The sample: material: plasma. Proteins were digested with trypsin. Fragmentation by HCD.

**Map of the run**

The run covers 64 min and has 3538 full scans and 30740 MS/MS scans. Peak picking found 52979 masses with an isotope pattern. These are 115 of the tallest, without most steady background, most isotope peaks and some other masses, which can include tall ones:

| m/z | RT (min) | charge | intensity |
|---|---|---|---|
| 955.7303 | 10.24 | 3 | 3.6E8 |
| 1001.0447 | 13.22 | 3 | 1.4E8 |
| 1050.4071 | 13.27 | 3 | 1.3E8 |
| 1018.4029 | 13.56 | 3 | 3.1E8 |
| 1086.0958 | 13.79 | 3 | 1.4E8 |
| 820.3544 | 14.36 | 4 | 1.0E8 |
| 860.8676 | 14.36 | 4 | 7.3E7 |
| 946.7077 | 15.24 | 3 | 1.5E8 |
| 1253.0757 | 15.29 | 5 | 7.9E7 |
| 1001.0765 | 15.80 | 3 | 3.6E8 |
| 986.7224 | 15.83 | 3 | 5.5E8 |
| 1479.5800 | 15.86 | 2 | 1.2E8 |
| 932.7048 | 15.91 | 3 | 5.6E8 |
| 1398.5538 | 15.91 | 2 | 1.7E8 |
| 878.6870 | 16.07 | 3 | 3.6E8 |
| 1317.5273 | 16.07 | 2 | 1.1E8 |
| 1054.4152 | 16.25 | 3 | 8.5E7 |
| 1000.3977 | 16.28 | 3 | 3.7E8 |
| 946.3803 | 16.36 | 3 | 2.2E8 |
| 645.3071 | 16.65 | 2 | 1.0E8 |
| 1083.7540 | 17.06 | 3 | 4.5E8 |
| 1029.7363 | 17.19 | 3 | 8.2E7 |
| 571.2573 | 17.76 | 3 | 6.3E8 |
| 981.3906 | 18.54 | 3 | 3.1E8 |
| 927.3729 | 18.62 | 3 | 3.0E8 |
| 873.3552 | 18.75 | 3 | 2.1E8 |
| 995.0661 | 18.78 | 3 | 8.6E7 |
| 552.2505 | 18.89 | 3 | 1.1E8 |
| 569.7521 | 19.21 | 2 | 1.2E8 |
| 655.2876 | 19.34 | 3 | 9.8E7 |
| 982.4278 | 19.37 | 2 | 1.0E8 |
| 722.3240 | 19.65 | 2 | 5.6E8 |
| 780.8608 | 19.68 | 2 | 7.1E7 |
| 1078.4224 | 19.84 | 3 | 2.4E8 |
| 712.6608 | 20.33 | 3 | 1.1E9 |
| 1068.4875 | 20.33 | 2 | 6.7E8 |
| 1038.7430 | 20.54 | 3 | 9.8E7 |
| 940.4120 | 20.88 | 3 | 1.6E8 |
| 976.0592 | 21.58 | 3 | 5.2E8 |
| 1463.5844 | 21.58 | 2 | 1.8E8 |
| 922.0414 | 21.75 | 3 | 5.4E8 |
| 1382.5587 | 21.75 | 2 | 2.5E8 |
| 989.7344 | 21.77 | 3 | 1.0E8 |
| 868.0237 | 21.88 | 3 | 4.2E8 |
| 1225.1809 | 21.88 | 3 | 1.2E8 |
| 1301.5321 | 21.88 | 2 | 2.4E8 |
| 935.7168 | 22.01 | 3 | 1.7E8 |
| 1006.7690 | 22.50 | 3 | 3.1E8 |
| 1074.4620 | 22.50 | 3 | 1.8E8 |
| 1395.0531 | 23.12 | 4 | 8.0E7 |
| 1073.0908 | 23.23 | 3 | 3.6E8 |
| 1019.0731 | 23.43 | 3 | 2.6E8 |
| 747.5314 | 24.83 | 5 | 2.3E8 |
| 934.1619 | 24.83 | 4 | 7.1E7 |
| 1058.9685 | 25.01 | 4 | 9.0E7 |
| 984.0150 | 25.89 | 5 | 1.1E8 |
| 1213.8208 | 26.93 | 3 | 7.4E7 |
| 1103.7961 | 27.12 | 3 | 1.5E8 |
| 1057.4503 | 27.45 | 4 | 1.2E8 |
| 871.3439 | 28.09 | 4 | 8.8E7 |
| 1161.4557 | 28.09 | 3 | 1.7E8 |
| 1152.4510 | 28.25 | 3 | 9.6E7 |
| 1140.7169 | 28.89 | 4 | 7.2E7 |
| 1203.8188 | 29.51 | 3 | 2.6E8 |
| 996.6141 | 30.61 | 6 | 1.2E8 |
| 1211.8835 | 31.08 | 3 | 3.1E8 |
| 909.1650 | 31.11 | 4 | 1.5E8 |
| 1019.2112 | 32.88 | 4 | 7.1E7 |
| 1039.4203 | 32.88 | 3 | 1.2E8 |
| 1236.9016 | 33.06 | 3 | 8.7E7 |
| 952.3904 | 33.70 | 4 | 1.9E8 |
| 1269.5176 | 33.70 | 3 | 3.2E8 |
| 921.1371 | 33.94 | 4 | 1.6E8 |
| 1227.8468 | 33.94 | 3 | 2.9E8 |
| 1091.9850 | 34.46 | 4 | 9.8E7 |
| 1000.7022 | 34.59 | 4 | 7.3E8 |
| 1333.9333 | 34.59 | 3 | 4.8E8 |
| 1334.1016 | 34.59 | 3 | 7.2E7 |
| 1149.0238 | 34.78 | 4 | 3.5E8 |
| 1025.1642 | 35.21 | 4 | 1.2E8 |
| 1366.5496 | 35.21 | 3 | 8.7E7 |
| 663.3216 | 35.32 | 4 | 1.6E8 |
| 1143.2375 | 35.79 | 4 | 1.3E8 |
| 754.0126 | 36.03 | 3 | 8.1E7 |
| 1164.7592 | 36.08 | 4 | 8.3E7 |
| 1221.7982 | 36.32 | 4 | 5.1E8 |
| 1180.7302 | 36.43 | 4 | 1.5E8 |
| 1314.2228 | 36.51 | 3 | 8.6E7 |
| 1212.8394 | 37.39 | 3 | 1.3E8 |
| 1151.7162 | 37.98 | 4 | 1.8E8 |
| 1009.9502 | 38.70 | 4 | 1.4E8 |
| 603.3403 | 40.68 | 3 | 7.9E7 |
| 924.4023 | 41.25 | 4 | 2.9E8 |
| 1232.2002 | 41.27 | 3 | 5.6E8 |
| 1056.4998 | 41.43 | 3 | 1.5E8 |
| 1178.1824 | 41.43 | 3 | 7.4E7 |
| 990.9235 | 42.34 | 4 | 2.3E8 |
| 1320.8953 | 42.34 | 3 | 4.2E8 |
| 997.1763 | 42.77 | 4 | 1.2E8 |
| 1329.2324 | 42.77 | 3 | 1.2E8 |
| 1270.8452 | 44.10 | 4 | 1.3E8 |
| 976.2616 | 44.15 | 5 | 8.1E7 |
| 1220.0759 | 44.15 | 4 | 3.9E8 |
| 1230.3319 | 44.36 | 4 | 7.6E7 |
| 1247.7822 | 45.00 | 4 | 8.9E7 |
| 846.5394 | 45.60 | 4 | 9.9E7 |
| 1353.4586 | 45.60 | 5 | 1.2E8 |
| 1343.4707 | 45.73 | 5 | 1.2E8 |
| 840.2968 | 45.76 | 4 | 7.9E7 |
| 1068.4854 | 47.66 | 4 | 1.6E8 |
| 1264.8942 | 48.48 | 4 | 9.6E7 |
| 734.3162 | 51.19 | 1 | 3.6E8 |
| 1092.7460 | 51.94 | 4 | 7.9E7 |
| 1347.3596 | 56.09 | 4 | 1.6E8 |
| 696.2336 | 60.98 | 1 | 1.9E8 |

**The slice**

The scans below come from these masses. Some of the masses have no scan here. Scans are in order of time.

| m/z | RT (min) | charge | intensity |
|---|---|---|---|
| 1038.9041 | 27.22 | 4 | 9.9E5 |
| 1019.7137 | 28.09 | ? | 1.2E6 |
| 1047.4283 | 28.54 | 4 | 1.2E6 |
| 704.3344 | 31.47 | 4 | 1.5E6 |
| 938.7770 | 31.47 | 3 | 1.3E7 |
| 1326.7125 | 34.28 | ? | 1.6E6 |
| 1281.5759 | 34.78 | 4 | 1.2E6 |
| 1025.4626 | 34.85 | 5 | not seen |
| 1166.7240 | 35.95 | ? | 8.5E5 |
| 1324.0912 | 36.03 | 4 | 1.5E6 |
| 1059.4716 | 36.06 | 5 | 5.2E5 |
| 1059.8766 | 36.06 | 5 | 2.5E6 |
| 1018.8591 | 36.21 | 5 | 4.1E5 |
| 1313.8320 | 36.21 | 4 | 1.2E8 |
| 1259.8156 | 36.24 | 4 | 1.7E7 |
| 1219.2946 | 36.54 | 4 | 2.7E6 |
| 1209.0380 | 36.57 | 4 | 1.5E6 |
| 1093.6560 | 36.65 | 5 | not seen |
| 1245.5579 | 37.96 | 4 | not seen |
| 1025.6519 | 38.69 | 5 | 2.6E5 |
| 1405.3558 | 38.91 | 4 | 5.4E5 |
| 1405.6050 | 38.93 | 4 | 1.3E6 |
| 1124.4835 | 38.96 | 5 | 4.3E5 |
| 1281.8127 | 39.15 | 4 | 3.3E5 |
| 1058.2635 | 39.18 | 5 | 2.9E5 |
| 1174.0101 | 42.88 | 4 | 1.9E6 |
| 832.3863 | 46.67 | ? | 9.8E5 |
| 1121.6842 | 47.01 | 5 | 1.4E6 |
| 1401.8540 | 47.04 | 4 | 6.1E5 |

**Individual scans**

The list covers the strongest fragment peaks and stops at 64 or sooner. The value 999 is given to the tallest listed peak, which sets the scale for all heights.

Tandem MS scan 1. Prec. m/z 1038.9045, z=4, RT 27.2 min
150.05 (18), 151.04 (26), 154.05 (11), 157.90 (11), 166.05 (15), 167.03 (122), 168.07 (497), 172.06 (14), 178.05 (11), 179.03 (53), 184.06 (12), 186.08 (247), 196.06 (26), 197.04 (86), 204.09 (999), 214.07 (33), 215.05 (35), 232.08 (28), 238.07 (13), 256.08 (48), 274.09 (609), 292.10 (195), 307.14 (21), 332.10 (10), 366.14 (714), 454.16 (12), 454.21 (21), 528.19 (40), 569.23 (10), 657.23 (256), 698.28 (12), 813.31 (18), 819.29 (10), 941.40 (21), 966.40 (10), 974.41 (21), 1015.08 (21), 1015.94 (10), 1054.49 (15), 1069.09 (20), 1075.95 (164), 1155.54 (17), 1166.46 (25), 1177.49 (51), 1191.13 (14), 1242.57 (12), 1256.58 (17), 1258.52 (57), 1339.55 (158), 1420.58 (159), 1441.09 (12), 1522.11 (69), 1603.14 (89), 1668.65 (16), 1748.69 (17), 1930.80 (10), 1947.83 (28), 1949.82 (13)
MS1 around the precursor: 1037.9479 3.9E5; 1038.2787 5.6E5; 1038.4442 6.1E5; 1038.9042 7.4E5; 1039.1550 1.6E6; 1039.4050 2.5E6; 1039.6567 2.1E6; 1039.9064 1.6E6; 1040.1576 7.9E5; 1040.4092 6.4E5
Call: C(+57.02)GN(+2204.77)C(+57.02)SLTTLKDEDFC(+57.02)K - 0.90
What each peak is:
  204.09 oxonium HexNAc
  366.14 oxonium HexHexNAc
  274.09 oxonium NeuAc-H2O
  168.07 oxonium HexNAc-2H2O
  657.23 oxonium HexHexNAcNeuAc
  186.08 oxonium HexNAc-H2O
  292.10 oxonium NeuAc
  1075.95 Y1++
  1420.58 Y5++
  1339.55 Y4++
  1258.52 Y3++
  1177.49 Y2++
  528.19 oxonium Hex2HexNAc
  1947.83 Y0
  974.41 Y0++
  941.40 y(7)
  454.21 y(3)
  307.14 y(2)
  813.31 y(6)
  1256.58 y(10)
  1155.54 y(9)
  1054.49 y(8)
  698.28 y(5)
  569.23 y(4)
  332.10 b(3)

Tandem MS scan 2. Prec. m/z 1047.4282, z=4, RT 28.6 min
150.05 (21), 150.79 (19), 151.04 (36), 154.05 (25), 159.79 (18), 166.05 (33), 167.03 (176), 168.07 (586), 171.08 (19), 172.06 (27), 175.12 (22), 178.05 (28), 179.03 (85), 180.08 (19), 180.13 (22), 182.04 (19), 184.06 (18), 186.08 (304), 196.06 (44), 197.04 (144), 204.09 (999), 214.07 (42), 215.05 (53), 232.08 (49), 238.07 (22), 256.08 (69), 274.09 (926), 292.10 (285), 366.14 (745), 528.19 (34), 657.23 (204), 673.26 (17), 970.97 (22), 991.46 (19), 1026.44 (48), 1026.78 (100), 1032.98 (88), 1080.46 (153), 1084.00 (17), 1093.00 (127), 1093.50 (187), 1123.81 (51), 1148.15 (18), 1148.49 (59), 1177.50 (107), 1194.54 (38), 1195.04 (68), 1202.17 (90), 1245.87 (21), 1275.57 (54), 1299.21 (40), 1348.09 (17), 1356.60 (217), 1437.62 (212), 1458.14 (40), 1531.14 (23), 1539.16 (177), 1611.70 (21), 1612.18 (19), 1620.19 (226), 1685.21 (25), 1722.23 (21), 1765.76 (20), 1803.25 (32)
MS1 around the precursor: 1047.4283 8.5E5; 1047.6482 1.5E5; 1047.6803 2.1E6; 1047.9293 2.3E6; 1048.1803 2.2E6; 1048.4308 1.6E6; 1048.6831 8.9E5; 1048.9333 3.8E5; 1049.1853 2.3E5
Call: EDQYHYLLDRN(+2204.77)LSC(+57.02)R - 0.90
What each peak is:
  204.09 oxonium HexNAc
  274.09 oxonium NeuAc-H2O
  366.14 oxonium HexHexNAc
  168.07 oxonium HexNAc-2H2O
  186.08 oxonium HexNAc-H2O
  292.10 oxonium NeuAc
  1356.60 Y4++
  1437.62 Y5++
  657.23 oxonium HexHexNAcNeuAc
  1093.50 Y1++ iso1
  1093.00 Y1++
  1177.50 b(9)
  1195.04 Y2++ iso1
  1275.57 Y3++
  1194.54 Y2++
  528.19 oxonium Hex2HexNAc
  175.12 y(1)
  991.46 Y0++
  673.26 b(5)

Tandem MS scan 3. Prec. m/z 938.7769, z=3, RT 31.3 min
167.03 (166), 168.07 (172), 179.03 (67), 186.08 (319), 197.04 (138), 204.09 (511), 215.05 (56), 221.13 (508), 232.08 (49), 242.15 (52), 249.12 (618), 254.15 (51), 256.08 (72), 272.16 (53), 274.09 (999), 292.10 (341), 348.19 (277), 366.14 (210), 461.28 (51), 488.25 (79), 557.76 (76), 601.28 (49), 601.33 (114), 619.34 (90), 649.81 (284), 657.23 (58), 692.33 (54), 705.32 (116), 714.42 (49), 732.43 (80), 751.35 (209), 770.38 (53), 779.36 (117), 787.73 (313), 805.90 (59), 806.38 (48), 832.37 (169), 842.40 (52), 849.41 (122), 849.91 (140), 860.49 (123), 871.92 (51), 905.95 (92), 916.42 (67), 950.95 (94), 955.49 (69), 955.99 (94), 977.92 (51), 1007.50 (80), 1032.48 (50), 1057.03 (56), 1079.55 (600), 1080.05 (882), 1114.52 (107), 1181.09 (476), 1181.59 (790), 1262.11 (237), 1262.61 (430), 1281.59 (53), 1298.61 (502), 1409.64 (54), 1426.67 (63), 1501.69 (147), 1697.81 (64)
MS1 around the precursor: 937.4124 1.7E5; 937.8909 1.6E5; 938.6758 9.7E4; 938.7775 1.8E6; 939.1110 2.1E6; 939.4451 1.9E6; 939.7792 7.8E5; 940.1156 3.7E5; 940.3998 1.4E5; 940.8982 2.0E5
Call: TFVLSALQPSPTHSSSNTQR with O-linked sugar of composition HexNAc1Hex1NeuAc1 (+656.228 Da); the site is not settled - 0.90
What each peak is:
  274.09 oxonium NeuAc-H2O
  1080.05 Y0++ iso1
  1181.59 Y1++ iso1
  249.12 b(2)
  1079.55 Y0++
  204.09 oxonium HexNAc
  221.13 a(2)
  1298.61 y(12)
  1181.09 Y1++
  292.10 oxonium NeuAc
  186.08 oxonium HexNAc-H2O
  787.73 Y1+++
  649.81 y(12)++
  348.19 b(3)
  366.14 oxonium HexHexNAc
  168.07 oxonium HexNAc-2H2O
  849.91 y(16)++ iso1
  860.49 b(8)
  849.41 y(16)++
  779.36 y(7)
  705.32 y(13)-NH3++
  601.33 b(6)-H2O
  1114.52 y(10)
  955.99 y(18)++ iso1
  905.95 y(17)++
  619.34 b(6)
  732.43 b(7)
  557.76 y(10)++
  955.49 y(18)++
  916.42 y(8)
  1697.81 y(16)
  1426.67 y(13)
  805.90 y(15)++
  657.23 oxonium HexHexNAcNeuAc
  1409.64 y(13)-NH3
  692.33 y(6)
  770.38 y(14)++
  272.16 internal LSA
  1281.59 y(12)-NH3
  242.15 internal LQ
  254.15 internal LSA-H2O
  461.28 b(4)
  601.28 y(11)++
  714.42 b(7)-H2O

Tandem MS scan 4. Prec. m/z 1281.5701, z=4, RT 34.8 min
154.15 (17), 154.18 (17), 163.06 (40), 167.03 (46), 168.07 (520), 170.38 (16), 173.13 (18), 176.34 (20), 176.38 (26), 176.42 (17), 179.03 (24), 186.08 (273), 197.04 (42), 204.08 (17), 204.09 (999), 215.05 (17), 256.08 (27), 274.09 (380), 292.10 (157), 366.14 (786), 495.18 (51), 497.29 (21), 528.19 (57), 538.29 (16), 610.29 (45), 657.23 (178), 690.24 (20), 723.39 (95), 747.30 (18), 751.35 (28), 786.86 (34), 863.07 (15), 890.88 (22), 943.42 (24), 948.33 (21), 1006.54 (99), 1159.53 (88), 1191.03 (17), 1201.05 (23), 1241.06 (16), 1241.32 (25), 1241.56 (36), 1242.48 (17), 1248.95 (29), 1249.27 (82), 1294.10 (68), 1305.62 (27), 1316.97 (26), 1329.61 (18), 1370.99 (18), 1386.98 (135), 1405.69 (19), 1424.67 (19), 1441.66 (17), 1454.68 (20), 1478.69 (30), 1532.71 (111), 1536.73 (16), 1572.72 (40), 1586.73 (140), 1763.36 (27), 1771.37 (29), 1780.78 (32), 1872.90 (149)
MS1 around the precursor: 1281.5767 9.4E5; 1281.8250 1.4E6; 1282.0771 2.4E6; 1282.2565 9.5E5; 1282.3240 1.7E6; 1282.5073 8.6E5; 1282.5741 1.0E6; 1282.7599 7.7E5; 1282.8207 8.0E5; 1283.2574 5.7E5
Call: no reliable match

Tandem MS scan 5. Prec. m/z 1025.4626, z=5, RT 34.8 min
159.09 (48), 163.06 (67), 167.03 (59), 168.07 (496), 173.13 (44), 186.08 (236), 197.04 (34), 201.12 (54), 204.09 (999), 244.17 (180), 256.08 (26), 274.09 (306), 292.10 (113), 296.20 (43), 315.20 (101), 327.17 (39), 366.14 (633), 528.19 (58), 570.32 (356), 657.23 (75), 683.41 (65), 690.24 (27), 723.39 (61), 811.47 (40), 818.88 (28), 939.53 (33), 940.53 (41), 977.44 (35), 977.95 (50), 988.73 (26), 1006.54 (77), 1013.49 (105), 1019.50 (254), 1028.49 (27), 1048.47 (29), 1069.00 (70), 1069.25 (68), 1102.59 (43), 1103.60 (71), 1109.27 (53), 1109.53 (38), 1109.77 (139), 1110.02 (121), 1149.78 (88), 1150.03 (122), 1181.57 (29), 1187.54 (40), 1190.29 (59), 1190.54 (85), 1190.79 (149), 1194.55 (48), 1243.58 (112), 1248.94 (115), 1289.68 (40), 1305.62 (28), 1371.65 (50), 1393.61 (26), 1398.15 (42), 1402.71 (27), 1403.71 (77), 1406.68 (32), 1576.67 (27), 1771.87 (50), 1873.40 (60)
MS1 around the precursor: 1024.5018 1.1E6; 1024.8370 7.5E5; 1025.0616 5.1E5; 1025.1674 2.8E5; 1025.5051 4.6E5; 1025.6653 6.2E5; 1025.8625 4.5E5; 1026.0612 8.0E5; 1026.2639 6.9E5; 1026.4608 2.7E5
Call: no reliable match

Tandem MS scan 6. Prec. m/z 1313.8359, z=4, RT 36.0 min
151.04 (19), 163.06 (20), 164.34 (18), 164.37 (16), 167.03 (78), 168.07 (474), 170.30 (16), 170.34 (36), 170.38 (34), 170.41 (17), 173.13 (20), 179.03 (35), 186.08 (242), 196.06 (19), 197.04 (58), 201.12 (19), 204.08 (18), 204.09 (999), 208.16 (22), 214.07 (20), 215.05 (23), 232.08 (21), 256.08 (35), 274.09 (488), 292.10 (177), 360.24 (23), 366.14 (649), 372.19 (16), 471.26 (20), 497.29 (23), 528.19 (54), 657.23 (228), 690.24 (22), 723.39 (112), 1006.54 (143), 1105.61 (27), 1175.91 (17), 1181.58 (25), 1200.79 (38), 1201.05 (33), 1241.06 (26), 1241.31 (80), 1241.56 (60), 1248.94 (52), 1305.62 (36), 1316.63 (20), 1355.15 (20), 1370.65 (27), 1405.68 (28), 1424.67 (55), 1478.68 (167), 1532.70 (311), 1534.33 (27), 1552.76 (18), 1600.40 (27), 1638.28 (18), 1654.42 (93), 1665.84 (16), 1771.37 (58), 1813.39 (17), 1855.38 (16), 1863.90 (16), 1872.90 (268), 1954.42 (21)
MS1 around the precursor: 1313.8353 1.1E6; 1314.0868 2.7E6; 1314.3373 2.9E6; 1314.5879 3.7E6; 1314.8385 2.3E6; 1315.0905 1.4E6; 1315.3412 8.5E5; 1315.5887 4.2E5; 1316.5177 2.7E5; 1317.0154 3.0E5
Call: SLGNVN(+1710.60)FTVSAEALESQELC(+57.02)GTEVPSVPEHGRK - 0.90
What each peak is:
  204.09 oxonium HexNAc
  366.14 oxonium HexHexNAc
  274.09 oxonium NeuAc-H2O
  168.07 oxonium HexNAc-2H2O
  1872.90 Y1++
  186.08 oxonium HexNAc-H2O
  657.23 oxonium HexHexNAcNeuAc
  292.10 oxonium NeuAc
  1478.68 Y5+++
  1006.54 y(9)
  723.39 y(6)
  1771.37 Y0++
  1424.67 Y4+++
  528.19 oxonium Hex2HexNAc
  1248.94 Y1+++
  1305.62 y(24)++
  1405.68 y(26)++
  1105.61 y(10)
  1370.65 Y3+++
  360.24 y(3)
  497.29 y(4)
  1355.15 y(25)++
  173.13 a(2)
  1316.63 Y2+++
  471.26 b(5)
  201.12 b(2)
  1552.76 y(14)
  1665.84 y(15)
  372.19 b(4)

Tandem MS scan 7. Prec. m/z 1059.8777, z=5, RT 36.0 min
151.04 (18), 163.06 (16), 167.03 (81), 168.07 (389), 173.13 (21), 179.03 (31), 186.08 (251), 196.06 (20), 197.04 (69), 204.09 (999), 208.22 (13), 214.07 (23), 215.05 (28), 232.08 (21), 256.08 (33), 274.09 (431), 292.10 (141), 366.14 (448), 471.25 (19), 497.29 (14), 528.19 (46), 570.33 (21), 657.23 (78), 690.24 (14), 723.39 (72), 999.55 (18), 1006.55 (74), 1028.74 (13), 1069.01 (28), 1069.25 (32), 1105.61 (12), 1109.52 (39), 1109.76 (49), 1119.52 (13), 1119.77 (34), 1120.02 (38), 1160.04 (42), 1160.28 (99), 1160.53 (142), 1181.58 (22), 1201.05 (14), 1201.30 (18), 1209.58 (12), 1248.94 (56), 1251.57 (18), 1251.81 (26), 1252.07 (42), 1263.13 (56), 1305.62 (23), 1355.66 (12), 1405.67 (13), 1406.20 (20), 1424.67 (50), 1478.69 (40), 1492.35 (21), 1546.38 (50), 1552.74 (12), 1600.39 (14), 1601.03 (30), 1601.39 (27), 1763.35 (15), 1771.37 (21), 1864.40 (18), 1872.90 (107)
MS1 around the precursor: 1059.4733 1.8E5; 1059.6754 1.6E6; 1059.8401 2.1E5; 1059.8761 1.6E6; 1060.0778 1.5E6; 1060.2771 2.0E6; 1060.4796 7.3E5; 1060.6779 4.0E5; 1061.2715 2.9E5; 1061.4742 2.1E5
Call: SLGNVN(+1751.62)FTVSAEALESQELC(+57.02)GTEVPSVPEHGRK as its M+2 isotope - 0.90
What each peak is:
  204.09 oxonium HexNAc
  366.14 oxonium HexHexNAc
  274.09 oxonium NeuAc-H2O
  168.07 oxonium HexNAc-2H2O
  186.08 oxonium HexNAc-H2O
  292.10 oxonium NeuAc
  1872.90 Y1++
  657.23 oxonium HexHexNAcNeuAc
  1006.55 y(9)
  723.39 y(6)
  1248.94 Y1+++
  1424.67 Y4+++
  528.19 oxonium Hex2HexNAc
  1478.69 Y5+++
  1305.62 y(24)++
  173.13 a(2)
  1771.37 Y0++
  471.25 b(5)
  497.29 y(4)
  1405.67 y(26)++
  1552.74 y(14)
  1105.61 y(10)

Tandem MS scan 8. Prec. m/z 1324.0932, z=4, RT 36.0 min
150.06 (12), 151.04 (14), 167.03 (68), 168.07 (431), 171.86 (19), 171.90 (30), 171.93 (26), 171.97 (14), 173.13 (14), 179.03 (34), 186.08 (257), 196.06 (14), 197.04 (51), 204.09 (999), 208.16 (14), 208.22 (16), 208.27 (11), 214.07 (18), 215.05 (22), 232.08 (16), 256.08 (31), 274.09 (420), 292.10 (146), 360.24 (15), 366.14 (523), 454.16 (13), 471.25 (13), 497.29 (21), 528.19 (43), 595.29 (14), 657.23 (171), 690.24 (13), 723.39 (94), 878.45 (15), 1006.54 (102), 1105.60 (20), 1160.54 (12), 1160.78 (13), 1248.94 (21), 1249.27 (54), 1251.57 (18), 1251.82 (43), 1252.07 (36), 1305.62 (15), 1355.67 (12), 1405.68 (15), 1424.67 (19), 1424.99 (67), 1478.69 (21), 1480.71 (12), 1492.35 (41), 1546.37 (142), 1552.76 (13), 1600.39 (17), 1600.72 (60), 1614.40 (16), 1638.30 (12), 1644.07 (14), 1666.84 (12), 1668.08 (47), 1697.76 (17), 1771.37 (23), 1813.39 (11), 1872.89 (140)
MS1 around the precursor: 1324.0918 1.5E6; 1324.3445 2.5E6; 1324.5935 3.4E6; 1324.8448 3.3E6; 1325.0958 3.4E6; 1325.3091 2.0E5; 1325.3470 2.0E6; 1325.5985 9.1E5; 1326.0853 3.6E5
Call: SLGNVN(+1751.62)FTVSAEALESQELC(+57.02)GTEVPSVPEHGRK - 0.90
What each peak is:
  204.09 oxonium HexNAc
  366.14 oxonium HexHexNAc
  168.07 oxonium HexNAc-2H2O
  274.09 oxonium NeuAc-H2O
  186.08 oxonium HexNAc-H2O
  657.23 oxonium HexHexNAcNeuAc
  292.10 oxonium NeuAc
  1872.89 Y1++
  1006.54 y(9)
  723.39 y(6)
  1424.99 Y4+++ iso1
  1249.27 Y1+++ iso1
  528.19 oxonium Hex2HexNAc
  1771.37 Y0++
  1248.94 Y1+++
  1478.69 Y5+++
  497.29 y(4)
  1105.60 y(10)
  1424.67 Y4+++
  1405.68 y(26)++
  1305.62 y(24)++
  360.24 y(3)
  173.13 a(2)
  471.25 b(5)
  1552.76 y(14)

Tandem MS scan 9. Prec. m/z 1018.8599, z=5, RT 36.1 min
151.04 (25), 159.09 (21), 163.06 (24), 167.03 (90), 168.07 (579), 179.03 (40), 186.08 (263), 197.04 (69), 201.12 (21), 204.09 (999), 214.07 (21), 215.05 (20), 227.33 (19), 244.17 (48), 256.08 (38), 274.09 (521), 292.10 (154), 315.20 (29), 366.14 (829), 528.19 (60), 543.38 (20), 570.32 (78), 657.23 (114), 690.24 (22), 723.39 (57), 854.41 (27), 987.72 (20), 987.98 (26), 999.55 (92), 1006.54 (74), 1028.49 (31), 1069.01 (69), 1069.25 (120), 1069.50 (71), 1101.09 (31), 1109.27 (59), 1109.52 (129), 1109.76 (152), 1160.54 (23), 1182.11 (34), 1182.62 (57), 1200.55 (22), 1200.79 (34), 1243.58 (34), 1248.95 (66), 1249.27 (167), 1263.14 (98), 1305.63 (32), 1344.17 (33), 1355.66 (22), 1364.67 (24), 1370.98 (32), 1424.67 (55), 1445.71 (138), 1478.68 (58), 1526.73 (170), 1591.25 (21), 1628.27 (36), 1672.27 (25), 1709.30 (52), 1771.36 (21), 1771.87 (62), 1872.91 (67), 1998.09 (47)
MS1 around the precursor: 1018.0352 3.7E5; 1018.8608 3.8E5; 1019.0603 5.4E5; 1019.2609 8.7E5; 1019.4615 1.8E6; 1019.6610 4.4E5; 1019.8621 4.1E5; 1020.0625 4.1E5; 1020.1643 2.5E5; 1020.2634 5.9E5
Call: no confident match

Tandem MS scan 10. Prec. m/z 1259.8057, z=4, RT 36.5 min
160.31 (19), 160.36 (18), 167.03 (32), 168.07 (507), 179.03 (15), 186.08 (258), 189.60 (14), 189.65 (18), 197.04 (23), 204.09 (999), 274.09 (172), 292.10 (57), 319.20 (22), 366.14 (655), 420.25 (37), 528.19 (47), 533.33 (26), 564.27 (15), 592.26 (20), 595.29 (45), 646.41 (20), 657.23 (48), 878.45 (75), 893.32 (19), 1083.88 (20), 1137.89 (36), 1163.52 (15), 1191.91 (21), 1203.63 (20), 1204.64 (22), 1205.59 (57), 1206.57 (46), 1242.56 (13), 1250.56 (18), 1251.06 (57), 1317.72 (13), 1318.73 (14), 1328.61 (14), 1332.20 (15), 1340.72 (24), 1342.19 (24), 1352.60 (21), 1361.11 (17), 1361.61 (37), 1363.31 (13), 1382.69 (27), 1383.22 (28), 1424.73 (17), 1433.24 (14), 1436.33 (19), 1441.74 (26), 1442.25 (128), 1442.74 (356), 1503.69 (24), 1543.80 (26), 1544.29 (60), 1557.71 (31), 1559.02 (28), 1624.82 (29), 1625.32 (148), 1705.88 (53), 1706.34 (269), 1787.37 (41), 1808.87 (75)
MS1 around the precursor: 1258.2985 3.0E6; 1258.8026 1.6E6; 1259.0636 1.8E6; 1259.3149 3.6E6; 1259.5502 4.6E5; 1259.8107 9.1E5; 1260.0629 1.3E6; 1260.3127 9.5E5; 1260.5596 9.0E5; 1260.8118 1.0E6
Call: no peptide assigned

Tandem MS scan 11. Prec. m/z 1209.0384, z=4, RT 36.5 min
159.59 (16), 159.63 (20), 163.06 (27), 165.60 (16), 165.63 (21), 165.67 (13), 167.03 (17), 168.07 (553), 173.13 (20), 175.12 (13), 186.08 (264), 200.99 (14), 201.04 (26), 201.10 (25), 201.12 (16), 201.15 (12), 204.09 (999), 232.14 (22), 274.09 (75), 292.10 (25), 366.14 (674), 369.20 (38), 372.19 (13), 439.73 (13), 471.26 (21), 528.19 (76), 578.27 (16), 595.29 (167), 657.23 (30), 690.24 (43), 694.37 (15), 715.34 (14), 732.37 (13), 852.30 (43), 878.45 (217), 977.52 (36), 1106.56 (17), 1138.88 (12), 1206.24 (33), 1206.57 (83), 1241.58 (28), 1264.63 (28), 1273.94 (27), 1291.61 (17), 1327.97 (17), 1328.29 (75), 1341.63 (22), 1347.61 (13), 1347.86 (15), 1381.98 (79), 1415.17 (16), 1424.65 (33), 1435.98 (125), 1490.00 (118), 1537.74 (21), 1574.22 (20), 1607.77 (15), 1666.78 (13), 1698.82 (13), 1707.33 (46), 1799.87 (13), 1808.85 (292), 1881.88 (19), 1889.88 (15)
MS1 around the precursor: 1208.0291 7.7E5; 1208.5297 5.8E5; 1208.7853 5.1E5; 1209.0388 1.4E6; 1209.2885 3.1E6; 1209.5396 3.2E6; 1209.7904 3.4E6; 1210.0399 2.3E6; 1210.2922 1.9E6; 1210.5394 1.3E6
Call: SLGNVNFTVSAEALESQELC(+57.02)GTEVPSVPEHGR carrying about 1420 Da of N-glycan of unsettled composition - 0.90
What each peak is:
  204.09 oxonium HexNAc
  366.14 oxonium HexHexNAc
  168.07 oxonium HexNAc-2H2O
  1808.85 Y1++
  186.08 oxonium HexNAc-H2O
  878.45 y(8)
  595.29 y(5)
  1435.98 Y5+++
  1206.57 Y1+++ iso1
  1381.98 Y4+++
  528.19 oxonium Hex2HexNAc
  1707.33 Y0++
  369.20 y(3)
  977.52 y(9)
  1424.65 y(13)
  1206.24 Y1+++
  1264.63 y(12)
  1241.58 y(23)++
  1273.94 Y2+++
  232.14 y(2)
  1341.63 y(25)++
  471.26 b(5)
  1537.74 y(14)
  173.13 a(2)
  1881.88 y(17)
  1106.56 y(10)
  1415.17 y(26)++
  578.27 y(5)-NH3
  201.12 b(2)
  694.37 y(6)
  715.34 b(7)-NH3
  1666.78 y(15)
  175.12 y(1)
  372.19 b(4)
  732.37 b(7)
  439.73 y(8)++

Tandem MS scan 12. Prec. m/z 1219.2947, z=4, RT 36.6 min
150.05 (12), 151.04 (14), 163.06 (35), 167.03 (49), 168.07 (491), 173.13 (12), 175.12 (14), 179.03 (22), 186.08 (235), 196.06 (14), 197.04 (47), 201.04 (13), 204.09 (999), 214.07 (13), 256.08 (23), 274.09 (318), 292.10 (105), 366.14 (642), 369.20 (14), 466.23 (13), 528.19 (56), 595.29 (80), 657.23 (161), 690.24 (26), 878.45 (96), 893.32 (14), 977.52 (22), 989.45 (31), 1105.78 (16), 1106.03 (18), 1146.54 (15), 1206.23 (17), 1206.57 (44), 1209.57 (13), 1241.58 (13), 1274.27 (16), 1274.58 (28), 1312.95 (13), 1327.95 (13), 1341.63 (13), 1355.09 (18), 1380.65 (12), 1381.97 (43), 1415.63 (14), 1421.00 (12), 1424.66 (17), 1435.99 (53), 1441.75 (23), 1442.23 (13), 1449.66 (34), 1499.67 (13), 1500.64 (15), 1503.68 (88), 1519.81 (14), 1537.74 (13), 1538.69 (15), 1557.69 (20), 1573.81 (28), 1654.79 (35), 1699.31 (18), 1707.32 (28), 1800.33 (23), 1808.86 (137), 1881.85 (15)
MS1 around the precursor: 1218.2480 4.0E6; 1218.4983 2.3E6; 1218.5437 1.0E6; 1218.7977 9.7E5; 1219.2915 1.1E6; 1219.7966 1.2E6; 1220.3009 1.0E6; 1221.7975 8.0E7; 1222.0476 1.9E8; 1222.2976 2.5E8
Call: SLGNVNFTVSAEALESQELC(+57.02)GTEVPSVPEHGR with an N-glycan of about 1461 Da, composition not settled - 0.90
What each peak is:
  204.09 oxonium HexNAc
  366.14 oxonium HexHexNAc
  168.07 oxonium HexNAc-2H2O
  186.08 oxonium HexNAc-H2O
  1808.86 Y1++
  878.45 y(8)
  595.29 y(5)
  528.19 oxonium Hex2HexNAc
  1435.99 Y5+++
  1381.97 Y4+++
  1654.79 y(31)-H2O++
  1707.32 Y0++
  977.52 y(9)
  1424.66 y(13)
  369.20 y(3)
  175.12 y(1)
  1341.63 y(25)++
  1241.58 y(23)++
  1327.95 Y3+++
  1537.74 y(14)
  173.13 a(2)

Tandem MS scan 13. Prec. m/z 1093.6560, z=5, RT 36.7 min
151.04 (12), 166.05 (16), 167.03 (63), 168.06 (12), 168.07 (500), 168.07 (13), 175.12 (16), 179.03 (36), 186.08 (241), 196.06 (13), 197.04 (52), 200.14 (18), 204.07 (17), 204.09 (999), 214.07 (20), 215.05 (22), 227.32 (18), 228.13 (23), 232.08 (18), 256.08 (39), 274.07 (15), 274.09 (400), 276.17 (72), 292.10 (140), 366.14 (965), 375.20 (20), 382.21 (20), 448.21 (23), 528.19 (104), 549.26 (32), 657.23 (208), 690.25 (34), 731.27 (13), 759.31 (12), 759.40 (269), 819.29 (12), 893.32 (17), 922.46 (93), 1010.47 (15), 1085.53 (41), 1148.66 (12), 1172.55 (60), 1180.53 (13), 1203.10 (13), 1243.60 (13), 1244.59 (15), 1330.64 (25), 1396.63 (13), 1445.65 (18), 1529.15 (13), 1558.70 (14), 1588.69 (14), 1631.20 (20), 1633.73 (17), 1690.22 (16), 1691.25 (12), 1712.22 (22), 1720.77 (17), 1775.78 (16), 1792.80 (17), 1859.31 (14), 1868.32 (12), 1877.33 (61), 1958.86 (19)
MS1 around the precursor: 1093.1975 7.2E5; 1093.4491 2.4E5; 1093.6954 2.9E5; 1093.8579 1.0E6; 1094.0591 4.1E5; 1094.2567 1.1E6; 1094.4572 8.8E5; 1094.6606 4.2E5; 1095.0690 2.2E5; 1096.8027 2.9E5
Call: QVFPGLNYC(+57.02)TSGAYSNASSTDSASYYPLTGDTR + an N-glycan of composition HexNAc4Hex5NeuAc1 (+1913.677 Da) (site open) - 0.90
What each peak is:
  204.09 oxonium HexNAc
  366.14 oxonium HexHexNAc
  168.07 oxonium HexNAc-2H2O
  274.09 oxonium NeuAc-H2O
  759.40 y(7)
  186.08 oxonium HexNAc-H2O
  657.23 oxonium HexHexNAcNeuAc
  292.10 oxonium NeuAc
  528.19 oxonium Hex2HexNAc
  922.46 y(8)
  276.17 y(2)
  1877.33 Y1++
  1172.55 y(10)
  1085.53 y(9)
  549.26 y(5)
  1330.64 y(12)
  448.21 y(4)
  228.13 b(2)
  375.20 b(3)
  382.21 internal PGLN
  200.14 a(2)
  1445.65 y(13)
  1720.77 y(16)
  1633.73 y(15)
  1775.78 Y0++
  175.12 y(1)
  1244.59 y(11) iso1
  1588.69 y(30)++
  1558.70 b(14)
  1243.60 y(11)

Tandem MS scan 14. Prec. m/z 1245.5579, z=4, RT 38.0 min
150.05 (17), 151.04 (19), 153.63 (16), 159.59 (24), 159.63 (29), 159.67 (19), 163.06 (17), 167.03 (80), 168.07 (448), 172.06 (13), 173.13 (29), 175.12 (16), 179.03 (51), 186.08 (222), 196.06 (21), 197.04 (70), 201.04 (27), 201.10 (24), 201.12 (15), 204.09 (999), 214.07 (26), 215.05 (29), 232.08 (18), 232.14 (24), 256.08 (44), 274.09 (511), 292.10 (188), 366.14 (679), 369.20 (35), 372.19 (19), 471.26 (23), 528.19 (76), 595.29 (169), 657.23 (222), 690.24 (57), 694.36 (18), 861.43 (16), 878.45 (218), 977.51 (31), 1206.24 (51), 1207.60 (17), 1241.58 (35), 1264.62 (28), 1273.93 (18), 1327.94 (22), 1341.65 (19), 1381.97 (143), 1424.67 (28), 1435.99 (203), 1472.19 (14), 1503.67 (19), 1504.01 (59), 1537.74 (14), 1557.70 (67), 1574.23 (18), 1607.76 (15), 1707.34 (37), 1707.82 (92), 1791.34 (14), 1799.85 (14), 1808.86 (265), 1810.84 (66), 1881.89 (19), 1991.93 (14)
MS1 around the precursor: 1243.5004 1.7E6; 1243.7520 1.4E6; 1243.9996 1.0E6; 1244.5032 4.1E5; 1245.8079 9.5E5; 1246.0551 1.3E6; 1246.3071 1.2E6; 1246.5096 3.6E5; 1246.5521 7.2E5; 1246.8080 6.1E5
Call: SLGNVNFTVSAEALESQELC(+57.02)GTEVPSVPEHGR plus an N-glycan near 1566 Da; its composition is open - 0.90
What each peak is:
  204.09 oxonium HexNAc
  366.14 oxonium HexHexNAc
  168.07 oxonium HexNAc-2H2O
  1808.86 Y1++
  186.08 oxonium HexNAc-H2O
  878.45 y(8)
  1435.99 Y5+++
  595.29 y(5)
  1381.97 Y4+++
  528.19 oxonium Hex2HexNAc
  1206.24 Y1+++
  1241.58 y(23)++
  369.20 y(3)
  977.51 y(9)
  173.13 a(2)
  1264.62 y(12)
  1424.67 y(13)
  232.14 y(2)
  471.26 b(5)
  1327.94 Y3+++
  1881.89 y(17)
  1341.65 y(25)++
  372.19 b(4)
  694.36 y(6)
  1273.93 Y2+++
  1207.60 y(11)
  175.12 y(1)
  861.43 y(8)-NH3
  201.12 b(2)
  1537.74 y(14)
  1472.19 y(27)++

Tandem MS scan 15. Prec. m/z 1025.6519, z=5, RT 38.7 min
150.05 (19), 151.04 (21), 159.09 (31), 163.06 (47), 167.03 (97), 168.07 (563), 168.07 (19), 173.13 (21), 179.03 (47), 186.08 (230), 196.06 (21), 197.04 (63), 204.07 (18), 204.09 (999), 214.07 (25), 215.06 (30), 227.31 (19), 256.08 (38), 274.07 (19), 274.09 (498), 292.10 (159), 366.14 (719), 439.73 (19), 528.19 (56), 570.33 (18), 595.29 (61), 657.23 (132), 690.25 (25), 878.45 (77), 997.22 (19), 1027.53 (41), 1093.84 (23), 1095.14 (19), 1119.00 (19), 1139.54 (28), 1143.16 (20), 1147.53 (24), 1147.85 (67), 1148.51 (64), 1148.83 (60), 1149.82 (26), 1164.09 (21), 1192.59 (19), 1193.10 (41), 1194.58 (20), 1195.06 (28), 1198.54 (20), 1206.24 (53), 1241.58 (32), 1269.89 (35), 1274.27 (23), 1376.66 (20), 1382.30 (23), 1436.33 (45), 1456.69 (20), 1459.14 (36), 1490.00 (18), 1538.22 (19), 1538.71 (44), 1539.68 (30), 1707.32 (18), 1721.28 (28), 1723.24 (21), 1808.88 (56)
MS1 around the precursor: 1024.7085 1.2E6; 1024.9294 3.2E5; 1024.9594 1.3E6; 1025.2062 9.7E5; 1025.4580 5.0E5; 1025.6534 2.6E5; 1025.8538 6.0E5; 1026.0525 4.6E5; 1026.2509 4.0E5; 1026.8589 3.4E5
Call: unidentified

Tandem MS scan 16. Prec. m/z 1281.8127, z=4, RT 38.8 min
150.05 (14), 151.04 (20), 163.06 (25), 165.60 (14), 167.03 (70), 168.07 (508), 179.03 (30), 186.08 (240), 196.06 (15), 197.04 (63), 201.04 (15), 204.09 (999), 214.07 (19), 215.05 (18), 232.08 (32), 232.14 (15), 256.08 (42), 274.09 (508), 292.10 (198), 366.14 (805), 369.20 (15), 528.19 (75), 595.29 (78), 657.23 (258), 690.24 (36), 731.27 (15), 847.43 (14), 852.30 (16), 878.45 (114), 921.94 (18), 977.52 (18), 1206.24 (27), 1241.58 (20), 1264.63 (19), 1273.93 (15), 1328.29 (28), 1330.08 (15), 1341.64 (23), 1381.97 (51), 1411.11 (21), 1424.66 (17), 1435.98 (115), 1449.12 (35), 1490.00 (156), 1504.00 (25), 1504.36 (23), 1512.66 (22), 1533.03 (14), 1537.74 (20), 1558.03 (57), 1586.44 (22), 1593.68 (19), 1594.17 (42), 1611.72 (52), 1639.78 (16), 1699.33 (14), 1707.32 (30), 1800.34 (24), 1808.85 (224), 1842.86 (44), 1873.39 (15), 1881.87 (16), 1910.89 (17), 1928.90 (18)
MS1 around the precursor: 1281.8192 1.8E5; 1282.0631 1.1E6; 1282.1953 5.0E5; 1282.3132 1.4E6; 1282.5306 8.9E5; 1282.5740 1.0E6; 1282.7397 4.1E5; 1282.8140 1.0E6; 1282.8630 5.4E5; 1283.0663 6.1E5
Call: SLGNVNFTVSAEALESQELC(+57.02)GTEVPSVPEHGR with an N-glycan of about 1711 Da, composition not settled - 0.90
What each peak is:
  204.09 oxonium HexNAc
  366.14 oxonium HexHexNAc
  274.09 oxonium NeuAc-H2O
  168.07 oxonium HexNAc-2H2O
  657.23 oxonium HexHexNAcNeuAc
  186.08 oxonium HexNAc-H2O
  1808.85 Y1++
  292.10 oxonium NeuAc
  1435.98 Y5+++
  878.45 y(8)
  595.29 y(5)
  528.19 oxonium Hex2HexNAc
  1381.97 Y4+++
  1707.32 Y0++
  1206.24 Y1+++
  1341.64 y(25)++
  1537.74 y(14)
  1241.58 y(23)++
  1264.63 y(12)
  977.52 y(9)
  1424.66 y(13)
  1881.87 y(17)
  1273.93 Y2+++
  369.20 y(3)
  232.14 y(2)

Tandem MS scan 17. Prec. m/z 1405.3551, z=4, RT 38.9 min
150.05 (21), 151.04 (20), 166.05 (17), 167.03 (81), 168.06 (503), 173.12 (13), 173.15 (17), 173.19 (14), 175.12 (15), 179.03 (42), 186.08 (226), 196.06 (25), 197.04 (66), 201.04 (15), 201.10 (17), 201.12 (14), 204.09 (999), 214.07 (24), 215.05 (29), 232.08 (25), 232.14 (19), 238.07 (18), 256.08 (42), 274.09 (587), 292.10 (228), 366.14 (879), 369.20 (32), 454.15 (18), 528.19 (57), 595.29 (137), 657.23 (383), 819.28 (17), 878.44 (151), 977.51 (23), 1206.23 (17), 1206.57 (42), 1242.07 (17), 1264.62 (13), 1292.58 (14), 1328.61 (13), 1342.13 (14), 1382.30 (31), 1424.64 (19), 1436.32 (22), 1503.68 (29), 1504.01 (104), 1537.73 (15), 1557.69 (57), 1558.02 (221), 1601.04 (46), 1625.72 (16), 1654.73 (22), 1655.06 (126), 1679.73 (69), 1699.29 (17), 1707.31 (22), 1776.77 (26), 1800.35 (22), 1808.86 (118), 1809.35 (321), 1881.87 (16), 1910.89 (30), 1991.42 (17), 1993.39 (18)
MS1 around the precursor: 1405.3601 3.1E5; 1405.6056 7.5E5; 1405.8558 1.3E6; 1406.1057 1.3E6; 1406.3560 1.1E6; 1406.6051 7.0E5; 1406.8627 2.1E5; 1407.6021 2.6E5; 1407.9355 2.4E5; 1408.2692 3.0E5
Call: SLGNVNFTVSAEALESQELC(+57.02)GTEVPSVPEHGR with an N-glycan of about 2205 Da, composition not settled - 0.90
What each peak is:
  204.09 oxonium HexNAc
  366.14 oxonium HexHexNAc
  274.09 oxonium NeuAc-H2O
  168.06 oxonium HexNAc-2H2O
  657.23 oxonium HexHexNAcNeuAc
  292.10 oxonium NeuAc
  186.08 oxonium HexNAc-H2O
  878.44 y(8)
  595.29 y(5)
  1808.86 Y1++
  528.19 oxonium Hex2HexNAc
  1206.57 Y1+++ iso1
  369.20 y(3)
  977.51 y(9)
  1707.31 Y0++
  232.14 y(2)
  1424.64 y(13)
  1991.42 Y3++
  1206.23 Y1+++
  1881.87 y(17)
  175.12 y(1)
  1537.73 y(14)
  201.12 b(2)
  1264.62 y(12)

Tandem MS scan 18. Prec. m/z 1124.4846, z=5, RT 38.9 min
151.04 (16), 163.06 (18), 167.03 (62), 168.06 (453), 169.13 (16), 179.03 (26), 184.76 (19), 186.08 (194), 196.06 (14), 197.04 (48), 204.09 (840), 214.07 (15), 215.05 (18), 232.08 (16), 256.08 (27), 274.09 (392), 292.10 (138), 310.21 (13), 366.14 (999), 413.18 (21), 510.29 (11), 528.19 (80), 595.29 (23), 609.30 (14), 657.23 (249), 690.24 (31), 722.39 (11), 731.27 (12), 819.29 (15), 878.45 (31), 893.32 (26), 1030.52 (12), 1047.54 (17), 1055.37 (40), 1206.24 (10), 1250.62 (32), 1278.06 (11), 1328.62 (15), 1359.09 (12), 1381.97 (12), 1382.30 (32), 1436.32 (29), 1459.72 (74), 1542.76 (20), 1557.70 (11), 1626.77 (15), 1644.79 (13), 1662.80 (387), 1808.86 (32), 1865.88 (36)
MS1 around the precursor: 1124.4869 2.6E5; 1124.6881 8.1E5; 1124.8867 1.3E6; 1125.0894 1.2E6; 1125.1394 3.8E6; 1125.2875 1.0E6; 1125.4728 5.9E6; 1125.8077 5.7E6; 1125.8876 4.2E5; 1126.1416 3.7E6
Call: no peptide assigned

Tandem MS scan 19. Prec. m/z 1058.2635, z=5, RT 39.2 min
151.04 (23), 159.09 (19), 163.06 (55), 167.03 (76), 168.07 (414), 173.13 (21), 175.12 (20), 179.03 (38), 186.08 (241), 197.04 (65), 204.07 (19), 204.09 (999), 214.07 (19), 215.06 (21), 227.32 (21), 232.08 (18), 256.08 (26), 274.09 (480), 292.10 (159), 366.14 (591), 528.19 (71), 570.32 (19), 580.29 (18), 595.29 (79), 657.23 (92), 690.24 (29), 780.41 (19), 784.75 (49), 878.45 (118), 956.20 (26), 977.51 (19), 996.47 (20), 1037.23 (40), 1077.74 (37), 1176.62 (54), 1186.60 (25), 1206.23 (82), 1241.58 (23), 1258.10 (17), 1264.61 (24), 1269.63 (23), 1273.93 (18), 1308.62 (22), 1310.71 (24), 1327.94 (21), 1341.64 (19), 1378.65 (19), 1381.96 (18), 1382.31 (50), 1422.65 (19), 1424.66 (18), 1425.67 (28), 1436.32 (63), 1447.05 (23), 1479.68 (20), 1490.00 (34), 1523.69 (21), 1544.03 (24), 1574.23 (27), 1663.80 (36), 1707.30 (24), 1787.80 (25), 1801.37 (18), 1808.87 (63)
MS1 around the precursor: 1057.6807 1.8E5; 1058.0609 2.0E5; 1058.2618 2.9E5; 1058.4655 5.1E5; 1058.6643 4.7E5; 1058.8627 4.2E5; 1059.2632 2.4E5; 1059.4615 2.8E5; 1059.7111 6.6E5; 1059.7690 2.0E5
Call: SLGNVNFTVSAEALESQELC(+57.02)GTEVPSVPEHGR plus an N-glycan near 1874 Da; its composition is open - 0.90
What each peak is:
  204.09 oxonium HexNAc
  366.14 oxonium HexHexNAc
  168.07 oxonium HexNAc-2H2O
  186.08 oxonium HexNAc-H2O
  878.45 y(8)
  1206.23 Y1+++
  595.29 y(5)
  528.19 oxonium Hex2HexNAc
  1808.87 Y1++
  1663.80 y(31)++
  1425.67 y(13) iso1
  1707.30 Y0++
  1264.61 y(12)
  1241.58 y(23)++
  173.13 a(2)
  1327.94 Y3+++
  175.12 y(1)
  977.51 y(9)
  1341.64 y(25)++
  1381.96 Y4+++
  1424.66 y(13)
  1273.93 Y2+++

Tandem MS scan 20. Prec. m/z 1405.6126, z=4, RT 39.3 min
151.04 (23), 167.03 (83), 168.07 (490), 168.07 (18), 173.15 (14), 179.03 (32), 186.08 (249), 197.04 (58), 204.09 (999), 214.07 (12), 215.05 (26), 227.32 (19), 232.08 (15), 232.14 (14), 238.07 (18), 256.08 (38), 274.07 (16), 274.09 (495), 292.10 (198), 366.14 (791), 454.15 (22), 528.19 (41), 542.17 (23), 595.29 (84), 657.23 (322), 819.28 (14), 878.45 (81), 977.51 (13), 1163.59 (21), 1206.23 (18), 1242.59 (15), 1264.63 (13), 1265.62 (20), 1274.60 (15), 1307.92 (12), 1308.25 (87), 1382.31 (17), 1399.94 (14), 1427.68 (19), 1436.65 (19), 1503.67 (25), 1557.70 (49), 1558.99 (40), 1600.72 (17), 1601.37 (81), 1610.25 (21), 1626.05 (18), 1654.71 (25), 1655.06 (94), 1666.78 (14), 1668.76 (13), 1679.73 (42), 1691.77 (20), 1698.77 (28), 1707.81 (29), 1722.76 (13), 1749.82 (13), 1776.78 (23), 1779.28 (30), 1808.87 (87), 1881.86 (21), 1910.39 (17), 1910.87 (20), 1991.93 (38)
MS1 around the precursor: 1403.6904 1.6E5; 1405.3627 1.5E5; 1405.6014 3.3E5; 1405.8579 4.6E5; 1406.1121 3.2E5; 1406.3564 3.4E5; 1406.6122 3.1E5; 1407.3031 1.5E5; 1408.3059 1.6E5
Call: SLGNVNFTVSAEALESQELC(+57.02)GTEVPSVPEHGR, glycosylated (about 2206 Da of glycan, composition uncertain) - 0.90
What each peak is:
  204.09 oxonium HexNAc
  366.14 oxonium HexHexNAc
  274.09 oxonium NeuAc-H2O
  168.07 oxonium HexNAc-2H2O
  657.23 oxonium HexHexNAcNeuAc
  186.08 oxonium HexNAc-H2O
  292.10 oxonium NeuAc
  1808.87 Y1++
  595.29 y(5)
  878.45 y(8)
  528.19 oxonium Hex2HexNAc
  1881.86 y(17)
  1206.23 Y1+++
  1910.39 Y2++
  1666.78 y(15)
  232.14 y(2)
  1264.63 y(12)
  977.51 y(9)

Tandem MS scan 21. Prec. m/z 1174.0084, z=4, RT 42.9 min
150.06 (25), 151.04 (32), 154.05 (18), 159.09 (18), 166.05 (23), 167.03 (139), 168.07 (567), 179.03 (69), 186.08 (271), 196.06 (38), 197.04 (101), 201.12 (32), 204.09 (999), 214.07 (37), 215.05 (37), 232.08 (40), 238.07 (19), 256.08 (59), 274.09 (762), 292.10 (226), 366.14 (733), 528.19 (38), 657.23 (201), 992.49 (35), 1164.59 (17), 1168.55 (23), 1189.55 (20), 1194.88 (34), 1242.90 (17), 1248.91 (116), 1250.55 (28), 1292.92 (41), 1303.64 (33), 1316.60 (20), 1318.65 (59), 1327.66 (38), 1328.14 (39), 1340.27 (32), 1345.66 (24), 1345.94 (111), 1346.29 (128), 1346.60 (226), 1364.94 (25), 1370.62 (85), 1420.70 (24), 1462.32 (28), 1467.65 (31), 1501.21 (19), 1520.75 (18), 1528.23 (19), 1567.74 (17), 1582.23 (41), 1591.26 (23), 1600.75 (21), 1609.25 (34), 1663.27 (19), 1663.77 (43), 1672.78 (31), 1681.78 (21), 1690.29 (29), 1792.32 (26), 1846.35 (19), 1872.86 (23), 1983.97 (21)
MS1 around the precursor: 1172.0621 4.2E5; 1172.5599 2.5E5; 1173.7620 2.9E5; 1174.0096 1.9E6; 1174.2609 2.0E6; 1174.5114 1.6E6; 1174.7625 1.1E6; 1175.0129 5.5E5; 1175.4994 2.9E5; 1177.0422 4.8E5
Call: not identified

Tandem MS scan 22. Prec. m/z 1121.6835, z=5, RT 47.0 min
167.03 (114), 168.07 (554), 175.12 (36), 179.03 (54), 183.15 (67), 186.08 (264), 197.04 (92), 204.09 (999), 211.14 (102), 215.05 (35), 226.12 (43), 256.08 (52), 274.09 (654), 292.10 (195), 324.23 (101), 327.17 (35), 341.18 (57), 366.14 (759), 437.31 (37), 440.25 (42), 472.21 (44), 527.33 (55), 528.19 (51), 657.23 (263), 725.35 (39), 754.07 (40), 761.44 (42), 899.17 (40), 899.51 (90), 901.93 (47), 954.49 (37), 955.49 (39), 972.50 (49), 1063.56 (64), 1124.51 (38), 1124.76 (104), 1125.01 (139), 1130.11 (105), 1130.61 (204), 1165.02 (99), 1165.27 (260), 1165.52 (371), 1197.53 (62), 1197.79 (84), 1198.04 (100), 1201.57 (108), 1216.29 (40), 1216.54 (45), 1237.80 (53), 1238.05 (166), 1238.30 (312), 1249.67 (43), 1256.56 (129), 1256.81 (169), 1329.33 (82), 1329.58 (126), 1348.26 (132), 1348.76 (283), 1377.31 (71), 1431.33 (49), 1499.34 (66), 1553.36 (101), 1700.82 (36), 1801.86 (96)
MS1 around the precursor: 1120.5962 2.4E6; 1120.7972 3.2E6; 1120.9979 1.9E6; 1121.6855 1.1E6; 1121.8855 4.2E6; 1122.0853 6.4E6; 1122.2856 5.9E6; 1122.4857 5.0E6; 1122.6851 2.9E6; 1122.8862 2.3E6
Call: no peptide assigned

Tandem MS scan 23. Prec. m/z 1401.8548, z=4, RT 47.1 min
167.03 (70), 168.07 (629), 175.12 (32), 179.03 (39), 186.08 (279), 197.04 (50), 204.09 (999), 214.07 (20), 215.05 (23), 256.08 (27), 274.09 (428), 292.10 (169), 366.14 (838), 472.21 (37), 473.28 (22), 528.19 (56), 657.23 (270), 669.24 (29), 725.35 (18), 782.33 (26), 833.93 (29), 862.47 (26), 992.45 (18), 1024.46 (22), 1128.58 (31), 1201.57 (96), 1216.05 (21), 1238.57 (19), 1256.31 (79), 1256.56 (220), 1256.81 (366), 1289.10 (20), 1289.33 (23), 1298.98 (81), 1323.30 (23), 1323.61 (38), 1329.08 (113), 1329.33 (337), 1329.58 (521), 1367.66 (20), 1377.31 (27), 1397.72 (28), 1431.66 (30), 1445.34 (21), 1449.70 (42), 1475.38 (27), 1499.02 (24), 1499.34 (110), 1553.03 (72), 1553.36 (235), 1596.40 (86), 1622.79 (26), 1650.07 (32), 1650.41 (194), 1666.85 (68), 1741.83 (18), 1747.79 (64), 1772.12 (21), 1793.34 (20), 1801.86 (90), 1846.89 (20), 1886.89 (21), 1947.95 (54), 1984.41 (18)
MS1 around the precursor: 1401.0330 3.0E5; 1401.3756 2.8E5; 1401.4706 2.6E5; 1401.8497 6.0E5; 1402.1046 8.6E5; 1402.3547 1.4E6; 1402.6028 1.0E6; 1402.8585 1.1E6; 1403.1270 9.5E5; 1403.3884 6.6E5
Call: none found

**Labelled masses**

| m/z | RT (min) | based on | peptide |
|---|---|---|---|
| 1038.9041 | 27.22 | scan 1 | C(+57.02)GN(+2204.77)C(+57.02)SLTTLKDEDFC(+57.02)K |
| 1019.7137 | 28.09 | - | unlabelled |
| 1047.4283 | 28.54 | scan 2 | EDQYHYLLDRN(+2204.77)LSC(+57.02)R |
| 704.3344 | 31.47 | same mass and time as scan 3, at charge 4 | TFVLSALQPSPTHSSSNTQR and O-linked sugar of composition HexNAc1Hex1NeuAc1 (+656.228 Da), position not fixed by the fragments |
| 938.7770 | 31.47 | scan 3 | TFVLSALQPSPTHSSSNTQR with O-linked sugar of composition HexNAc1Hex1NeuAc1 (+656.228 Da); the site is not settled |
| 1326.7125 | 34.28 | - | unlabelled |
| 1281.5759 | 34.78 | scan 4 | unlabelled |
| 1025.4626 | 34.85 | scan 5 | unlabelled |
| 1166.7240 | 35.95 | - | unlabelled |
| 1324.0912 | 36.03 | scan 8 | SLGNVN(+1751.62)FTVSAEALESQELC(+57.02)GTEVPSVPEHGRK |
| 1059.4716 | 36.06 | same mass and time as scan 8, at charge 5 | SLGNVN(+1751.62)FTVSAEALESQELC(+57.02)GTEVPSVPEHGRK |
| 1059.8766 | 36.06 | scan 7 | SLGNVN(+1751.62)FTVSAEALESQELC(+57.02)GTEVPSVPEHGRK as its M+2 isotope |
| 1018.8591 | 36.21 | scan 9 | unlabelled |
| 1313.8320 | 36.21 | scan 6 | SLGNVN(+1710.60)FTVSAEALESQELC(+57.02)GTEVPSVPEHGRK |
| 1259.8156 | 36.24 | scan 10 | unlabelled |
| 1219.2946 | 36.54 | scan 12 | SLGNVNFTVSAEALESQELC(+57.02)GTEVPSVPEHGR, glycosylated (about 1461 Da of glycan, composition uncertain) |
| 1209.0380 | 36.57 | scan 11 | SLGNVNFTVSAEALESQELC(+57.02)GTEVPSVPEHGR plus an N-glycan near 1420 Da; its composition is open |
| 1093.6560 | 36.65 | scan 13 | QVFPGLNYC(+57.02)TSGAYSNASSTDSASYYPLTGDTR and an N-glycan of composition HexNAc4Hex5NeuAc1 (+1913.677 Da), position not fixed by the fragments |
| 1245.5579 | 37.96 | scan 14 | SLGNVNFTVSAEALESQELC(+57.02)GTEVPSVPEHGR carrying about 1566 Da of N-glycan of unsettled composition |
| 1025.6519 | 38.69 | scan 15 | unlabelled |
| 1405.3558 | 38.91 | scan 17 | SLGNVNFTVSAEALESQELC(+57.02)GTEVPSVPEHGR plus an N-glycan near 2205 Da; its composition is open |
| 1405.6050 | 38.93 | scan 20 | SLGNVNFTVSAEALESQELC(+57.02)GTEVPSVPEHGR carrying about 2206 Da of N-glycan of unsettled composition |
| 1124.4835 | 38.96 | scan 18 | unlabelled |
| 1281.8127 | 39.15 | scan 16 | SLGNVNFTVSAEALESQELC(+57.02)GTEVPSVPEHGR carrying about 1711 Da of N-glycan of unsettled composition |
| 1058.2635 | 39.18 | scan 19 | SLGNVNFTVSAEALESQELC(+57.02)GTEVPSVPEHGR, glycosylated (about 1874 Da of glycan, composition uncertain) |
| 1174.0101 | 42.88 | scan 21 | unlabelled |
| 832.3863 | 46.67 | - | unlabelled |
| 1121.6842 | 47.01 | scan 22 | unlabelled |
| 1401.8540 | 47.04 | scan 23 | unlabelled |